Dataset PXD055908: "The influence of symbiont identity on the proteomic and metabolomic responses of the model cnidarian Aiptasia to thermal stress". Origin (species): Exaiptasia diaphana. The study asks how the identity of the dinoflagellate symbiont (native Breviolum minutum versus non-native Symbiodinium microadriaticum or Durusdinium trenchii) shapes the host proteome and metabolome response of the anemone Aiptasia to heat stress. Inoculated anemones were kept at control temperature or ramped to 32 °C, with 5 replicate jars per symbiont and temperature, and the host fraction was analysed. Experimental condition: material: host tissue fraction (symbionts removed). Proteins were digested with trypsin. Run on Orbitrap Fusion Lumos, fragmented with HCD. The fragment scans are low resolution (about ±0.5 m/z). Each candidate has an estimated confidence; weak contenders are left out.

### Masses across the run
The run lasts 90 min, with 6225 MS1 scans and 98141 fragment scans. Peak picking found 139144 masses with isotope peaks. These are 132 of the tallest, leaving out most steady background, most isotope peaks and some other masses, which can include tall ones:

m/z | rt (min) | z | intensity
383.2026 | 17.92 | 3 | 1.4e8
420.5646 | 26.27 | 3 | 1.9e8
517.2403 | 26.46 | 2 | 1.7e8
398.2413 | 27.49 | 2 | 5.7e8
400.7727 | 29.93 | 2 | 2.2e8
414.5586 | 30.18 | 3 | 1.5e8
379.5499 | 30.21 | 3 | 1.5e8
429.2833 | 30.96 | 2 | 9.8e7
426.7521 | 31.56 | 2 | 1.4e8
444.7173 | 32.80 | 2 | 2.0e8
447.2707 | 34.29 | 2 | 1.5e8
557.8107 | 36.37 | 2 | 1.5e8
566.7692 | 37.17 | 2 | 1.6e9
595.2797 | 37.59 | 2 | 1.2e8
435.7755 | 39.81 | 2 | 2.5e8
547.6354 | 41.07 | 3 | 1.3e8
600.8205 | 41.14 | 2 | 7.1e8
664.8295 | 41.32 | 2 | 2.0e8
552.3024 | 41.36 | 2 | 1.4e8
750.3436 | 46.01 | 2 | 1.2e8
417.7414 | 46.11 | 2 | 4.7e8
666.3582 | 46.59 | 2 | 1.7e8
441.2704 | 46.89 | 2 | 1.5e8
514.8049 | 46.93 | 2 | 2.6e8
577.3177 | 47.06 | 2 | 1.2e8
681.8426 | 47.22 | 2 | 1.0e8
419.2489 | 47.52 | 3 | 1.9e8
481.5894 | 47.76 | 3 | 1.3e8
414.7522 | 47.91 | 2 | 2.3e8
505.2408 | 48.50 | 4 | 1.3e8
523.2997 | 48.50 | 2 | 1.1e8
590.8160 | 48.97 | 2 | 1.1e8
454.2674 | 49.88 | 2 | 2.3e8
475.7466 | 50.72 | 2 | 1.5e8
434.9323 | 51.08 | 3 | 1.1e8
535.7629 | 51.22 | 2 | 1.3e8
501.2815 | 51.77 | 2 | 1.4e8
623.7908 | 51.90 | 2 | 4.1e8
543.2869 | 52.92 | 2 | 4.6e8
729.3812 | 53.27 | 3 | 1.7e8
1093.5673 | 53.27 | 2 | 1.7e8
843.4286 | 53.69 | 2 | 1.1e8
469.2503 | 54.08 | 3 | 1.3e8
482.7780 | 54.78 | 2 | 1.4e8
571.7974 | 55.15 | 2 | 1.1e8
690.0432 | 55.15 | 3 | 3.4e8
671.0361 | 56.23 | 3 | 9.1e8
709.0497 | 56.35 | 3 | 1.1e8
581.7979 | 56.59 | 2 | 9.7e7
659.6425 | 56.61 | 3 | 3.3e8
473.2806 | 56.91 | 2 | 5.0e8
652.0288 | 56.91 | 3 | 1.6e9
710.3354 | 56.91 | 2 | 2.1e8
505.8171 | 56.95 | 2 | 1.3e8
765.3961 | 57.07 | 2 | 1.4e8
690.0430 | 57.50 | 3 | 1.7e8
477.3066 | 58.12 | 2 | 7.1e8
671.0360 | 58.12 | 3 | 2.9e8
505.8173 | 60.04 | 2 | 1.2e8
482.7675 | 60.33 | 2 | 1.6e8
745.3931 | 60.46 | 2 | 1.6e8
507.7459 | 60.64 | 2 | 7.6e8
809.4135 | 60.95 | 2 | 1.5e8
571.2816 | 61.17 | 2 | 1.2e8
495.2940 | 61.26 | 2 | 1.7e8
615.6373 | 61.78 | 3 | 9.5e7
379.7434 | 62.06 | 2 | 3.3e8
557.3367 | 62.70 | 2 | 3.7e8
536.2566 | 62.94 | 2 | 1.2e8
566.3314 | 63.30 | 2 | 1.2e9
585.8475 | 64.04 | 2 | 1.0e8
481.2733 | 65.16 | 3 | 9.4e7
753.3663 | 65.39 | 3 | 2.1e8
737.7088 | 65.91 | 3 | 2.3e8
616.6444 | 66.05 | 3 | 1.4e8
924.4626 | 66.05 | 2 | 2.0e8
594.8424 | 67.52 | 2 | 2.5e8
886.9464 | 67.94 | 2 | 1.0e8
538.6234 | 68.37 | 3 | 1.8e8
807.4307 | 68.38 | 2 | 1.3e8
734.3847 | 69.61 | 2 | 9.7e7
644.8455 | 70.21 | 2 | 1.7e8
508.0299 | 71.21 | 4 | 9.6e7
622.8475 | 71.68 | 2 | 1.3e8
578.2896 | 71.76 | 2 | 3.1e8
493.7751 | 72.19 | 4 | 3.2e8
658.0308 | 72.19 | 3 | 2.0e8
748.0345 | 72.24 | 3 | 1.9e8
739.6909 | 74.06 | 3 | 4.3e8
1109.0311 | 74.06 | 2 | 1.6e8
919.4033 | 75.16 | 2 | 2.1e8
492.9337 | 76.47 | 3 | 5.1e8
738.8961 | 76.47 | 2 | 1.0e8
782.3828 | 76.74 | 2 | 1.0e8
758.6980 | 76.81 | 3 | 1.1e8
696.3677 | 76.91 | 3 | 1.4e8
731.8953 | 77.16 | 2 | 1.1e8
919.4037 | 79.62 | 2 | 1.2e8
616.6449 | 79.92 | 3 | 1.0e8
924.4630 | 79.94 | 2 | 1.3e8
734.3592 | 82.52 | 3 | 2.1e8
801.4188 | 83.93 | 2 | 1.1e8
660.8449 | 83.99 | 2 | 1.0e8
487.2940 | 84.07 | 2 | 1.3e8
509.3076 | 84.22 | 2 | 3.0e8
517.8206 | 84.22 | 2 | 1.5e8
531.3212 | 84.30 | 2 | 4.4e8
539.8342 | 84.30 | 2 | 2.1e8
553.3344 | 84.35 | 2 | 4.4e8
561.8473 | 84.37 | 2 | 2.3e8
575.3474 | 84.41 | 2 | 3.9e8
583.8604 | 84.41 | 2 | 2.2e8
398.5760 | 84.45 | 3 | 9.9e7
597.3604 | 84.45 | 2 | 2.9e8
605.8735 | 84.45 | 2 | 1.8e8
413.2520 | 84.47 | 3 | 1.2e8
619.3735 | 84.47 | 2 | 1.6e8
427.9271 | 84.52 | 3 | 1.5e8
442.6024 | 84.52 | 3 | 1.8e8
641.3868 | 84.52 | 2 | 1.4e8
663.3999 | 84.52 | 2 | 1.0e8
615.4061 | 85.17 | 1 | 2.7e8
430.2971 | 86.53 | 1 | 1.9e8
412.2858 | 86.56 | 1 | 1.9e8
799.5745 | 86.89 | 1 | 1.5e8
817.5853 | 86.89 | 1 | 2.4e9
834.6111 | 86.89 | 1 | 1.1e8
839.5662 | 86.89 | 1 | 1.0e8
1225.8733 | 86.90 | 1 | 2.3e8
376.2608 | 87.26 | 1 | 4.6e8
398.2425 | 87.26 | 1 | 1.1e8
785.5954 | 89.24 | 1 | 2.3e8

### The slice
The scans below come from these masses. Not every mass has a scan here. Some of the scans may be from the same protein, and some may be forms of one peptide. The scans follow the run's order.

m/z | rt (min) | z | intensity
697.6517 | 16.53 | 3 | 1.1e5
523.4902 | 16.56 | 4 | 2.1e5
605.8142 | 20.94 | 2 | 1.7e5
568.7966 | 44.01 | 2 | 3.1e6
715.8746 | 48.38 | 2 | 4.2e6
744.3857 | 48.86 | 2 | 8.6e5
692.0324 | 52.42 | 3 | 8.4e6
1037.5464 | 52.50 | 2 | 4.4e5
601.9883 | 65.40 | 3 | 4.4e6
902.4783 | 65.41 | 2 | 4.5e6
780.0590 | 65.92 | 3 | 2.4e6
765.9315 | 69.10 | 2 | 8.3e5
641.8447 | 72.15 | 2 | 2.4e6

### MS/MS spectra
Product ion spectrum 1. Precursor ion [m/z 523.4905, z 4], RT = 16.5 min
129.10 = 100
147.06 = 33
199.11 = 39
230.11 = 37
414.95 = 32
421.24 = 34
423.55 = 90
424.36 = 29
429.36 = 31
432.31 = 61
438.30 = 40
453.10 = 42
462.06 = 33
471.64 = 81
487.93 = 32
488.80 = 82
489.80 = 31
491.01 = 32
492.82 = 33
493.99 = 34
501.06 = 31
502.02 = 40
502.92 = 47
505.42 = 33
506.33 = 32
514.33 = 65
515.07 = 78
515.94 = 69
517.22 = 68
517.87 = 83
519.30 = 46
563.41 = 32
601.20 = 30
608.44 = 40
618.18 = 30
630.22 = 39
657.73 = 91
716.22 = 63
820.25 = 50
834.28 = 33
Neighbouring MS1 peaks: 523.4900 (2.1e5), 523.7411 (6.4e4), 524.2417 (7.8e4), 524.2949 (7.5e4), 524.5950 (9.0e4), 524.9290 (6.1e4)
Match: DRDENNNQEIQESSEKR
Match confidence: 0.90
Source protein: Uncharacterized protein (A0A913XDE6)
Identified fragments:
129.10 = 100 "?"
147.06 = 33 "?"
199.11 = 39 "?"
230.11 = 37 "?"
414.95 = 32 "?"
421.24 = 34 "?"
423.55 = 90 "?"
424.36 = 29 "?"
429.36 = 31 "?"
432.31 = 61 "y3"
438.30 = 40 "?"
453.10 = 42 "?"
462.06 = 33 "?"
471.64 = 81 "?"
487.93 = 32 "?"
488.80 = 82 "y8^2"
489.80 = 31 "?"
491.01 = 32 "?"
492.82 = 33 "?"
493.99 = 34 "b8^2"
501.06 = 31 "?"
502.02 = 40 "?"
502.92 = 47 "?"
505.42 = 33 "?"
506.33 = 32 "?"
514.33 = 65 "?"
515.07 = 78 "?"
515.94 = 69 "?"
517.22 = 68 "?"
517.87 = 83 "?"
519.30 = 46 "y4"
563.41 = 32 "?"
601.20 = 30 "?"
608.44 = 40 "?"
618.18 = 30 "?"
630.22 = 39 "b5"
657.73 = 91 "?"
716.22 = 63 "?"
820.25 = 50 "?"
834.28 = 33 "?"

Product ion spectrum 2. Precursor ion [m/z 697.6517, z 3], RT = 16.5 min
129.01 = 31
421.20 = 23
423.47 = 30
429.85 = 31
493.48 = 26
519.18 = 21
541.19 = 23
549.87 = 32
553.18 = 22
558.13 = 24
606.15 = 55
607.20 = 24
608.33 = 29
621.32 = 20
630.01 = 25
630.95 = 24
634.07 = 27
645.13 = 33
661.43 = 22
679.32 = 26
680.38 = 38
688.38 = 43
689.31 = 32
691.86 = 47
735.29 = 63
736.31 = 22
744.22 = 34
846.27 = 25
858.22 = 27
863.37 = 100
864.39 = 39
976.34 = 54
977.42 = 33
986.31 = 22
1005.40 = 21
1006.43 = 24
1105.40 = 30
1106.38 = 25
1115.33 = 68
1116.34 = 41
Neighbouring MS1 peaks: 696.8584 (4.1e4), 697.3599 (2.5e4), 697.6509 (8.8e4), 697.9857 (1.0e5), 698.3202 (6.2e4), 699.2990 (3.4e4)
Match: DRDENNNQEIQESSEKR
Match confidence: 0.99
Source protein: Uncharacterized protein (A0A913XDE6)
Identified fragments:
129.01 = 31 "?"
421.20 = 23 "?"
423.47 = 30 "?"
429.85 = 31 "b7^2"
493.48 = 26 "b8^2"
519.18 = 21 "y4"
541.19 = 23 "?"
549.87 = 32 "?"
553.18 = 22 "y9^2"
558.13 = 24 "b9^2"
606.15 = 55 "y5"
607.20 = 24 "y5 isotope"
608.33 = 29 "y10-H2O^2"
621.32 = 20 "?"
630.01 = 25 "b5"
630.95 = 24 "?"
634.07 = 27 "?"
645.13 = 33 "?"
661.43 = 22 "?"
679.32 = 26 "?"
680.38 = 38 "?"
688.38 = 43 "?"
689.31 = 32 "?"
691.86 = 47 "prec-H2O^3"
735.29 = 63 "y6"
736.31 = 22 "y6 isotope"
744.22 = 34 "b6"
846.27 = 25 "y7-NH3"
858.22 = 27 "b7"
863.37 = 100 "y7"
864.39 = 39 "y7 isotope"
976.34 = 54 "y8"
977.42 = 33 "y8 isotope"
986.31 = 22 "b8"
1005.40 = 21 "?"
1006.43 = 24 "?"
1105.40 = 30 "y9"
1106.38 = 25 "y9 isotope"
1115.33 = 68 "b9"
1116.34 = 41 "b9 isotope"

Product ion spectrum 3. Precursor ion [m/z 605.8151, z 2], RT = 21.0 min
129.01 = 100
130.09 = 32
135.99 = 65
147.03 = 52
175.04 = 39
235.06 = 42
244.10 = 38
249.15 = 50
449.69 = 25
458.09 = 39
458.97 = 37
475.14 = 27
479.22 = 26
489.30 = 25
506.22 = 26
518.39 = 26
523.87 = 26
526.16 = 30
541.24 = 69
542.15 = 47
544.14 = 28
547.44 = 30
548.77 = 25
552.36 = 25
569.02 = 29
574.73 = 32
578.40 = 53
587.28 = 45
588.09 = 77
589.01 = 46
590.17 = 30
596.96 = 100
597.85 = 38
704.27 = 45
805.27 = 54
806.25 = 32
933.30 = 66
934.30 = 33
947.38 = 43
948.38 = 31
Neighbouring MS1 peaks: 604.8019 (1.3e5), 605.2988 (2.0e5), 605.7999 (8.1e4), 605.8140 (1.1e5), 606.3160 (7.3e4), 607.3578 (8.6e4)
Match: unknown

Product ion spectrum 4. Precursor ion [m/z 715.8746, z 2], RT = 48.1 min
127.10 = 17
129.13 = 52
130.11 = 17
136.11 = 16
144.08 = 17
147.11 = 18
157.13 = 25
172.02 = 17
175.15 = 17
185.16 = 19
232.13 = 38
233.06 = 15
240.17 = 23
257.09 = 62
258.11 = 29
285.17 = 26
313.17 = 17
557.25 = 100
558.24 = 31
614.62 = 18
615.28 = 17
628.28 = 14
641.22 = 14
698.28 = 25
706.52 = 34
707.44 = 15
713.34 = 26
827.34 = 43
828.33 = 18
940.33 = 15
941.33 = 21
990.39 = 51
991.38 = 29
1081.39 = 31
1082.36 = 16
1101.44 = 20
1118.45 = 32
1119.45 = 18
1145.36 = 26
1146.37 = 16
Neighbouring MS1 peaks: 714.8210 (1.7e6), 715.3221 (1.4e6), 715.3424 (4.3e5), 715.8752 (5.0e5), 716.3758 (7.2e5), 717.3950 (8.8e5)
Match: ALQQYNGVPLDGR
Match confidence: 0.99
Source protein: RRM domain-containing protein (A0A913XAA8)
Identified fragments:
127.10 = 17 "?"
129.13 = 52 "?"
130.11 = 17 "?"
136.11 = 16 "Y immonium"
144.08 = 17 "?"
147.11 = 18 "?"
157.13 = 25 "a2 or y1-H2O"
172.02 = 17 "?"
175.15 = 17 "y1"
185.16 = 19 "b2"
232.13 = 38 "y2"
233.06 = 15 "?"
240.17 = 23 "?"
257.09 = 62 "?"
258.11 = 29 "?"
285.17 = 26 "a3"
313.17 = 17 "b3"
557.25 = 100 "y5"
558.24 = 31 "y5 isotope"
614.62 = 18 "?"
615.28 = 17 "?"
628.28 = 14 "?"
641.22 = 14 "?"
698.28 = 25 "?"
706.52 = 34 "prec-H2O^2"
707.44 = 15 "?"
713.34 = 26 "y7"
827.34 = 43 "y8"
828.33 = 18 "y8 isotope"
940.33 = 15 "?"
941.33 = 21 "?"
990.39 = 51 "y9"
991.38 = 29 "y9 isotope"
1081.39 = 31 "?"
1082.36 = 16 "?"
1101.44 = 20 "y10-NH3"
1118.45 = 32 "y10"
1119.45 = 18 "y10 isotope"
1145.36 = 26 "?"
1146.37 = 16 "?"

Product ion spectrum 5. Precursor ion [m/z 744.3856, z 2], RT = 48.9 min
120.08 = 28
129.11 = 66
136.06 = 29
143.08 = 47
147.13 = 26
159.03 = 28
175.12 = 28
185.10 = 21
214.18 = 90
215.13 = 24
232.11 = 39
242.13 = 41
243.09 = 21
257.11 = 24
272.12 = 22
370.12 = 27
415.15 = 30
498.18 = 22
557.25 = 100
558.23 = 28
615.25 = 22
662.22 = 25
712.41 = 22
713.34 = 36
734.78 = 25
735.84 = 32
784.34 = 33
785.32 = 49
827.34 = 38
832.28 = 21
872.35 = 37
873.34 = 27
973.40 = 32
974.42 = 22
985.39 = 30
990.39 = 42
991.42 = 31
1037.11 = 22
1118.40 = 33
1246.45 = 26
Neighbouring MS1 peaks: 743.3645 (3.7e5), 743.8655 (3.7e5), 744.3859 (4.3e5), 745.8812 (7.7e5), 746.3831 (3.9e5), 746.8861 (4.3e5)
Relative to scan 4, the neutral mass is about 57.02 Da heavier. The peaks in common include that scan's y1, y2, y5, y7, y8, y9 and y10. Moved by the same mass: scan 4's b2 to 242.13, b3 to 370.12.
Match: [Carbamidomethyl]-ALQQYNGVPLDGR
Match confidence: 0.90
Source protein: RRM domain-containing protein (A0A913XAA8)
Identified fragments:
120.08 = 28 "?"
129.11 = 66 "b1"
136.06 = 29 "Y immonium"
143.08 = 47 "?"
147.13 = 26 "?"
159.03 = 28 "?"
175.12 = 28 "y1"
185.10 = 21 "?"
214.18 = 90 "a2"
215.13 = 24 "?"
232.11 = 39 "y2"
242.13 = 41 "b2"
243.09 = 21 "?"
257.11 = 24 "?"
272.12 = 22 "?"
370.12 = 27 "b3"
415.15 = 30 "?"
498.18 = 22 "b4"
557.25 = 100 "y5"
558.23 = 28 "y5 isotope"
615.25 = 22 "?"
662.22 = 25 "?"
712.41 = 22 "?"
713.34 = 36 "y7"
734.78 = 25 "?"
735.84 = 32 "?"
784.34 = 33 "?"
785.32 = 49 "?"
827.34 = 38 "y8"
832.28 = 21 "b7"
872.35 = 37 "?"
873.34 = 27 "?"
973.40 = 32 "y9-NH3"
974.42 = 22 "y9-NH3 isotope"
985.39 = 30 "?"
990.39 = 42 "y9"
991.42 = 31 "y9 isotope"
1037.11 = 22 "?"
1118.40 = 33 "y10"
1246.45 = 26 "y11"

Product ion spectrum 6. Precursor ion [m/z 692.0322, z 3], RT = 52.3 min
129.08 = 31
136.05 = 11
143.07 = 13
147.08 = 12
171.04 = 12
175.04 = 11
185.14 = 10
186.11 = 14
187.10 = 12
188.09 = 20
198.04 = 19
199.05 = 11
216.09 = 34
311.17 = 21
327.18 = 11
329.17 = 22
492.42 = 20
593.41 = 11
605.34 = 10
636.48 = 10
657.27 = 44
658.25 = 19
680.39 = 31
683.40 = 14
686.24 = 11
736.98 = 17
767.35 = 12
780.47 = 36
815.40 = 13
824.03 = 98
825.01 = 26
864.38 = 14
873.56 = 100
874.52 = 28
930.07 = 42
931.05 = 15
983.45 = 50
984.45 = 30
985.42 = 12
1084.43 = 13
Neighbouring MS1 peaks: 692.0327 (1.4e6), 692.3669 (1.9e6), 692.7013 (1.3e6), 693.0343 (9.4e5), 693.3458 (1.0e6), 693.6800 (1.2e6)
Match: NTIVSSLSSSDPTKPSLGQR
Match confidence: 0.99
Source protein: Uncharacterized protein (A0A913XDE6)
Identified fragments:
129.08 = 31 "?"
136.05 = 11 "?"
143.07 = 13 "?"
147.08 = 12 "?"
171.04 = 12 "?"
175.04 = 11 "y1"
185.14 = 10 "?"
186.11 = 14 "?"
187.10 = 12 "?"
188.09 = 20 "a2"
198.04 = 19 "b2-H2O"
199.05 = 11 "?"
216.09 = 34 "b2"
311.17 = 21 "b3-H2O"
327.18 = 11 "?"
329.17 = 22 "b3"
492.42 = 20 "y9^2"
593.41 = 11 "y11^2"
605.34 = 10 "?"
636.48 = 10 "?"
657.27 = 44 "y6"
658.25 = 19 "y6 isotope"
680.39 = 31 "y13^2"
683.40 = 14 "?"
686.24 = 11 "prec-H2O^3"
736.98 = 17 "y14^2"
767.35 = 12 "y7-H2O"
780.47 = 36 "y15^2"
815.40 = 13 "?"
824.03 = 98 "y16^2"
825.01 = 26 "?"
864.38 = 14 "y17-H2O^2"
873.56 = 100 "y17^2"
874.52 = 28 "?"
930.07 = 42 "y18^2"
931.05 = 15 "?"
983.45 = 50 "y9"
984.45 = 30 "y9 isotope"
985.42 = 12 "?"
1084.43 = 13 "?"

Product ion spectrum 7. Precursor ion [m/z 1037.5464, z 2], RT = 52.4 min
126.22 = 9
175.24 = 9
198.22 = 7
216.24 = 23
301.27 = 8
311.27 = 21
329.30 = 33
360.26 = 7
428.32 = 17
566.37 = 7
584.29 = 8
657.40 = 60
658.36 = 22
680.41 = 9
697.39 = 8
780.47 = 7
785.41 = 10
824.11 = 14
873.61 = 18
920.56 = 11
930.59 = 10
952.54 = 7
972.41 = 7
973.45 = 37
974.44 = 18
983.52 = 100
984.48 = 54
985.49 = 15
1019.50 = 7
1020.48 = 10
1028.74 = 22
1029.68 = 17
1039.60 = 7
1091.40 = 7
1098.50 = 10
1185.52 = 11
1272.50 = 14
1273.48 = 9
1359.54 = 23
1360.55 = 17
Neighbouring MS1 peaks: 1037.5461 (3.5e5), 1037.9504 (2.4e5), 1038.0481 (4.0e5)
Same neutral mass as scan 6, in a different charge state and at about the same time. Recurring here: scan 6's b3, y1, y6, y9, y13^2, y15^2, y16^2 and y17^2.
Match: NTIVSSLSSSDPTKPSLGQR
Match confidence: 0.99
Source protein: Uncharacterized protein (A0A913XDE6)
Identified fragments:
126.22 = 9 "?"
175.24 = 9 "y1"
198.22 = 7 "b2-H2O"
216.24 = 23 "b2"
301.27 = 8 "a3"
311.27 = 21 "b3-H2O"
329.30 = 33 "b3"
360.26 = 7 "y3"
428.32 = 17 "b4"
566.37 = 7 "?"
584.29 = 8 "b6-H2O"
657.40 = 60 "y6"
658.36 = 22 "y6 isotope"
680.41 = 9 "y13^2"
697.39 = 8 "b7-H2O"
780.47 = 7 "y15^2"
785.41 = 10 "y7 or b8-NH3"
824.11 = 14 "y16^2"
873.61 = 18 "y17^2"
920.56 = 11 "?"
930.59 = 10 "?"
952.54 = 7 "?"
972.41 = 7 "?"
973.45 = 37 "?"
974.44 = 18 "?"
983.52 = 100 "y9"
984.48 = 54 "y9 isotope"
985.49 = 15 "?"
1019.50 = 7 "?"
1020.48 = 10 "?"
1028.74 = 22 "prec-H2O^2"
1029.68 = 17 "?"
1039.60 = 7 "?"
1091.40 = 7 "b11"
1098.50 = 10 "y10"
1185.52 = 11 "y11"
1272.50 = 14 "y12 or b13-NH3"
1273.48 = 9 "?"
1359.54 = 23 "y13"
1360.55 = 17 "y13 isotope"

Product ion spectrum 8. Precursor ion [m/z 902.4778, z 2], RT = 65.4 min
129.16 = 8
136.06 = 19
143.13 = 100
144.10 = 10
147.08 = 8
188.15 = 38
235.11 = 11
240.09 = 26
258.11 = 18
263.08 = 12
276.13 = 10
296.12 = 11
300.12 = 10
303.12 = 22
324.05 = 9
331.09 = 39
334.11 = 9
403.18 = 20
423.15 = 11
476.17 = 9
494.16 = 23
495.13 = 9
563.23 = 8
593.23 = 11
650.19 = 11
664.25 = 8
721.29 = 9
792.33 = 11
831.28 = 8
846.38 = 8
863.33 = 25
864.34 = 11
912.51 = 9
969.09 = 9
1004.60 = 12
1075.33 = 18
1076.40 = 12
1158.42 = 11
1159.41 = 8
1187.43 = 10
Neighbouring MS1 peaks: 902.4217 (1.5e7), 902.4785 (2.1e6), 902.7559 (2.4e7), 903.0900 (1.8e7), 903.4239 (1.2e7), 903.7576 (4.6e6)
Match: TLSTTIDQINLQAETR
Match confidence: 0.90
Source protein: Uncharacterized protein (A0A913XDE6)
Identified fragments:
129.16 = 8 "?"
136.06 = 19 "?"
143.13 = 100 "?"
144.10 = 10 "?"
147.08 = 8 "?"
188.15 = 38 "?"
235.11 = 11 "?"
240.09 = 26 "?"
258.11 = 18 "y2-H2O"
263.08 = 12 "?"
276.13 = 10 "y2"
296.12 = 11 "?"
300.12 = 10 "?"
303.12 = 22 "?"
324.05 = 9 "?"
331.09 = 39 "?"
334.11 = 9 "?"
403.18 = 20 "b4"
423.15 = 11 "?"
476.17 = 9 "y4"
494.16 = 23 "?"
495.13 = 9 "?"
563.23 = 8 "?"
593.23 = 11 "?"
650.19 = 11 "?"
664.25 = 8 "?"
721.29 = 9 "?"
792.33 = 11 "?"
831.28 = 8 "y7"
846.38 = 8 "?"
863.33 = 25 "?"
864.34 = 11 "?"
912.51 = 9 "?"
969.09 = 9 "?"
1004.60 = 12 "?"
1075.33 = 18 "?"
1076.40 = 12 "?"
1158.42 = 11 "?"
1159.41 = 8 "?"
1187.43 = 10 "y10"

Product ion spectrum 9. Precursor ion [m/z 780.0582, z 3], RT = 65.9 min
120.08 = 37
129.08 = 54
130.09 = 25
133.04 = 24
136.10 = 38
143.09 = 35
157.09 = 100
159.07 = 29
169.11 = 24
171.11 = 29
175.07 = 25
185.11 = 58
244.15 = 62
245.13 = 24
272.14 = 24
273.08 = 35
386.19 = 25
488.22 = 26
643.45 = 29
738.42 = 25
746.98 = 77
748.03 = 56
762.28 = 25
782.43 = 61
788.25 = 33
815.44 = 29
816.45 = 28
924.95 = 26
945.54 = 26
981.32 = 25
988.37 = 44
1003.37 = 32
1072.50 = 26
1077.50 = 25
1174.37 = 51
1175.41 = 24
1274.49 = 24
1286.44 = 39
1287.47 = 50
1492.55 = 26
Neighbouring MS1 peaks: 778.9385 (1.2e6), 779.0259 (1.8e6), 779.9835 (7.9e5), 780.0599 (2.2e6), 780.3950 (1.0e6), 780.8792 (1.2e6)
Match: AISGC[Carbamidomethyl]TAIAPALTENWDKYQK with an M+1 precursor
Match confidence: 0.90
Source protein: Uncharacterized protein (A0A913XDE6)
Identified fragments:
120.08 = 37 "?"
129.08 = 54 "y1-H2O"
130.09 = 25 "?"
133.04 = 24 "?"
136.10 = 38 "Y immonium"
143.09 = 35 "?"
157.09 = 100 "a2"
159.07 = 29 "W immonium"
169.11 = 24 "?"
171.11 = 29 "?"
175.07 = 25 "?"
185.11 = 58 "b2"
244.15 = 62 "a3"
245.13 = 24 "?"
272.14 = 24 "b3"
273.08 = 35 "?"
386.19 = 25 "?"
488.22 = 26 "?"
643.45 = 29 "b7-H2O"
738.42 = 25 "?"
746.98 = 77 "y12^2"
748.03 = 56 "?"
762.28 = 25 "?"
782.43 = 61 "y13^2"
788.25 = 33 "?"
815.44 = 29 "?"
816.45 = 28 "?"
924.95 = 26 "y16^2"
945.54 = 26 "?"
981.32 = 25 "y7"
988.37 = 44 "?"
1003.37 = 32 "?"
1072.50 = 26 "?"
1077.50 = 25 "y19^2"
1174.37 = 51 "?"
1175.41 = 24 "?"
1274.49 = 24 "?"
1286.44 = 39 "?"
1287.47 = 50 "?"
1492.55 = 26 "y12"

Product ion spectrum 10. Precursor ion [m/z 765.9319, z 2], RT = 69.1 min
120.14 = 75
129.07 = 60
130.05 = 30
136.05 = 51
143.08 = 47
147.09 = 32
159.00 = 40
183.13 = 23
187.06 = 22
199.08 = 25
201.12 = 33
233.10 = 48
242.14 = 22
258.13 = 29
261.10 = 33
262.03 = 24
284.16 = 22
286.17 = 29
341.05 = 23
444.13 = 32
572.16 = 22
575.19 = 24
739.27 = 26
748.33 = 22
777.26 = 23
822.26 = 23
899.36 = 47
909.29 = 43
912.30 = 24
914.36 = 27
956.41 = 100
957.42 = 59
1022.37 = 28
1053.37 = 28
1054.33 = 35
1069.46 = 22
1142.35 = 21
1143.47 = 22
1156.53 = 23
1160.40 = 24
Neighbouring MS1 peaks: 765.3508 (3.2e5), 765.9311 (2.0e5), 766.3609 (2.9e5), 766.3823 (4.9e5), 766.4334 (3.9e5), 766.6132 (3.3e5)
Match: IFNSLGPE[Carbamidomethyl]VLVSAK
Match confidence: 0.35
Source protein: Uncharacterized protein (A0A913XDE6), if the peptide is right
Identified fragments:
120.14 = 75 "F immonium"
129.07 = 60 "y1-H2O"
130.05 = 30 "?"
136.05 = 51 "?"
143.08 = 47 "?"
147.09 = 32 "y1"
159.00 = 40 "?"
183.13 = 23 "?"
187.06 = 22 "?"
199.08 = 25 "?"
201.12 = 33 "?"
233.10 = 48 "a2"
242.14 = 22 "?"
258.13 = 29 "?"
261.10 = 33 "b2"
262.03 = 24 "?"
284.16 = 22 "?"
286.17 = 29 "?"
341.05 = 23 "?"
444.13 = 32 "b4-H2O"
572.16 = 22 "?"
575.19 = 24 "b5"
739.27 = 26 "?"
748.33 = 22 "?"
777.26 = 23 "?"
822.26 = 23 "?"
899.36 = 47 "y8"
909.29 = 43 "?"
912.30 = 24 "?"
914.36 = 27 "?"
956.41 = 100 "y9"
957.42 = 59 "y9 isotope"
1022.37 = 28 "?"
1053.37 = 28 "?"
1054.33 = 35 "?"
1069.46 = 22 "y10"
1142.35 = 21 "?"
1143.47 = 22 "?"
1156.53 = 23 "y11"
1160.40 = 24 "?"

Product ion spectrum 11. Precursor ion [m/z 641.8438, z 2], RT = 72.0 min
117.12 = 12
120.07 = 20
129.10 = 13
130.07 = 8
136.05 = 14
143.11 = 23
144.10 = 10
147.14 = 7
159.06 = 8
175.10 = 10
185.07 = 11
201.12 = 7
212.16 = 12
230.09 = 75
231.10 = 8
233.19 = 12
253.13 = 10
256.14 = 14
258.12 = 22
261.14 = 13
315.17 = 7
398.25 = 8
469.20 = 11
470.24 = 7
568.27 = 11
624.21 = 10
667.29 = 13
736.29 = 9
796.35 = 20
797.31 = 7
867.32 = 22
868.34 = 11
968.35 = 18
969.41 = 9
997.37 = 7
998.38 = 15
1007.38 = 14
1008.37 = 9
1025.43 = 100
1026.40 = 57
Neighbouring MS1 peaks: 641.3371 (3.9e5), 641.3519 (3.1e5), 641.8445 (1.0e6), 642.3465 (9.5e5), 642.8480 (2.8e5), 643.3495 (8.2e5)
Match: [Carbamidomethyl]-SLGTAEVVFFR
Match confidence: 0.45
Source protein: RRM domain-containing protein (A0A913XAA8), if the peptide is right
Identified fragments:
117.12 = 12 "a1"
120.07 = 20 "F immonium"
129.10 = 13 "?"
130.07 = 8 "?"
136.05 = 14 "?"
143.11 = 23 "?"
144.10 = 10 "?"
147.14 = 7 "?"
159.06 = 8 "?"
175.10 = 10 "y1"
185.07 = 11 "?"
201.12 = 7 "?"
212.16 = 12 "?"
230.09 = 75 "a2"
231.10 = 8 "?"
233.19 = 12 "?"
253.13 = 10 "?"
256.14 = 14 "?"
258.12 = 22 "b2"
261.14 = 13 "?"
315.17 = 7 "b3"
398.25 = 8 "b4-H2O"
469.20 = 11 "y3"
470.24 = 7 "?"
568.27 = 11 "y4"
624.21 = 10 "?"
667.29 = 13 "y5"
736.29 = 9 "?"
796.35 = 20 "y6 or b8-H2O"
797.31 = 7 "?"
867.32 = 22 "y7"
868.34 = 11 "y7 isotope"
968.35 = 18 "y8"
969.41 = 9 "y8 isotope"
997.37 = 7 "?"
998.38 = 15 "?"
1007.38 = 14 "y9-H2O"
1008.37 = 9 "y9-H2O isotope"
1025.43 = 100 "y9"
1026.40 = 57 "y9 isotope"

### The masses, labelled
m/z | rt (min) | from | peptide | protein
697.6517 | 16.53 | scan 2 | DRDENNNQEIQESSEKR | Uncharacterized protein (A0A913XDE6)
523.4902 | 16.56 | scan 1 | DRDENNNQEIQESSEKR | Uncharacterized protein (A0A913XDE6)
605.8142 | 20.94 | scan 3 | unassigned | -
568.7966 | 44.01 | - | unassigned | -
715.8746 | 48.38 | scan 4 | ALQQYNGVPLDGR | RRM domain-containing protein (A0A913XAA8)
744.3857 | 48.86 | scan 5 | [Carbamidomethyl]-ALQQYNGVPLDGR | RRM domain-containing protein (A0A913XAA8)
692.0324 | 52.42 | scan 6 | NTIVSSLSSSDPTKPSLGQR | Uncharacterized protein (A0A913XDE6)
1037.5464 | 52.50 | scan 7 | NTIVSSLSSSDPTKPSLGQR | Uncharacterized protein (A0A913XDE6)
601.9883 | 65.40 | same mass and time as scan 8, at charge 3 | TLSTTIDQINLQAETR | Uncharacterized protein (A0A913XDE6)
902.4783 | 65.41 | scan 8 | TLSTTIDQINLQAETR | Uncharacterized protein (A0A913XDE6)
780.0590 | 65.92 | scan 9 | AISGC[Carbamidomethyl]TAIAPALTENWDKYQK with an M+1 precursor | Uncharacterized protein (A0A913XDE6)
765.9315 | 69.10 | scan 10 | IFNSLGPE[Carbamidomethyl]VLVSAK (only a guess) | Uncharacterized protein (A0A913XDE6), if the peptide is right
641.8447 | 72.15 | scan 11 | [Carbamidomethyl]-SLGTAEVVFFR (only a guess) | RRM domain-containing protein (A0A913XAA8), if the peptide is right

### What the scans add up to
- Scans 1, 2, 6, 7, 8 and 9: 4 peptides of Uncharacterized protein (A0A913XDE6). These scans cover residues 47-63, 113-133, 140-155 and 274-293 of its 683 residues. Scan 10 may belong here too.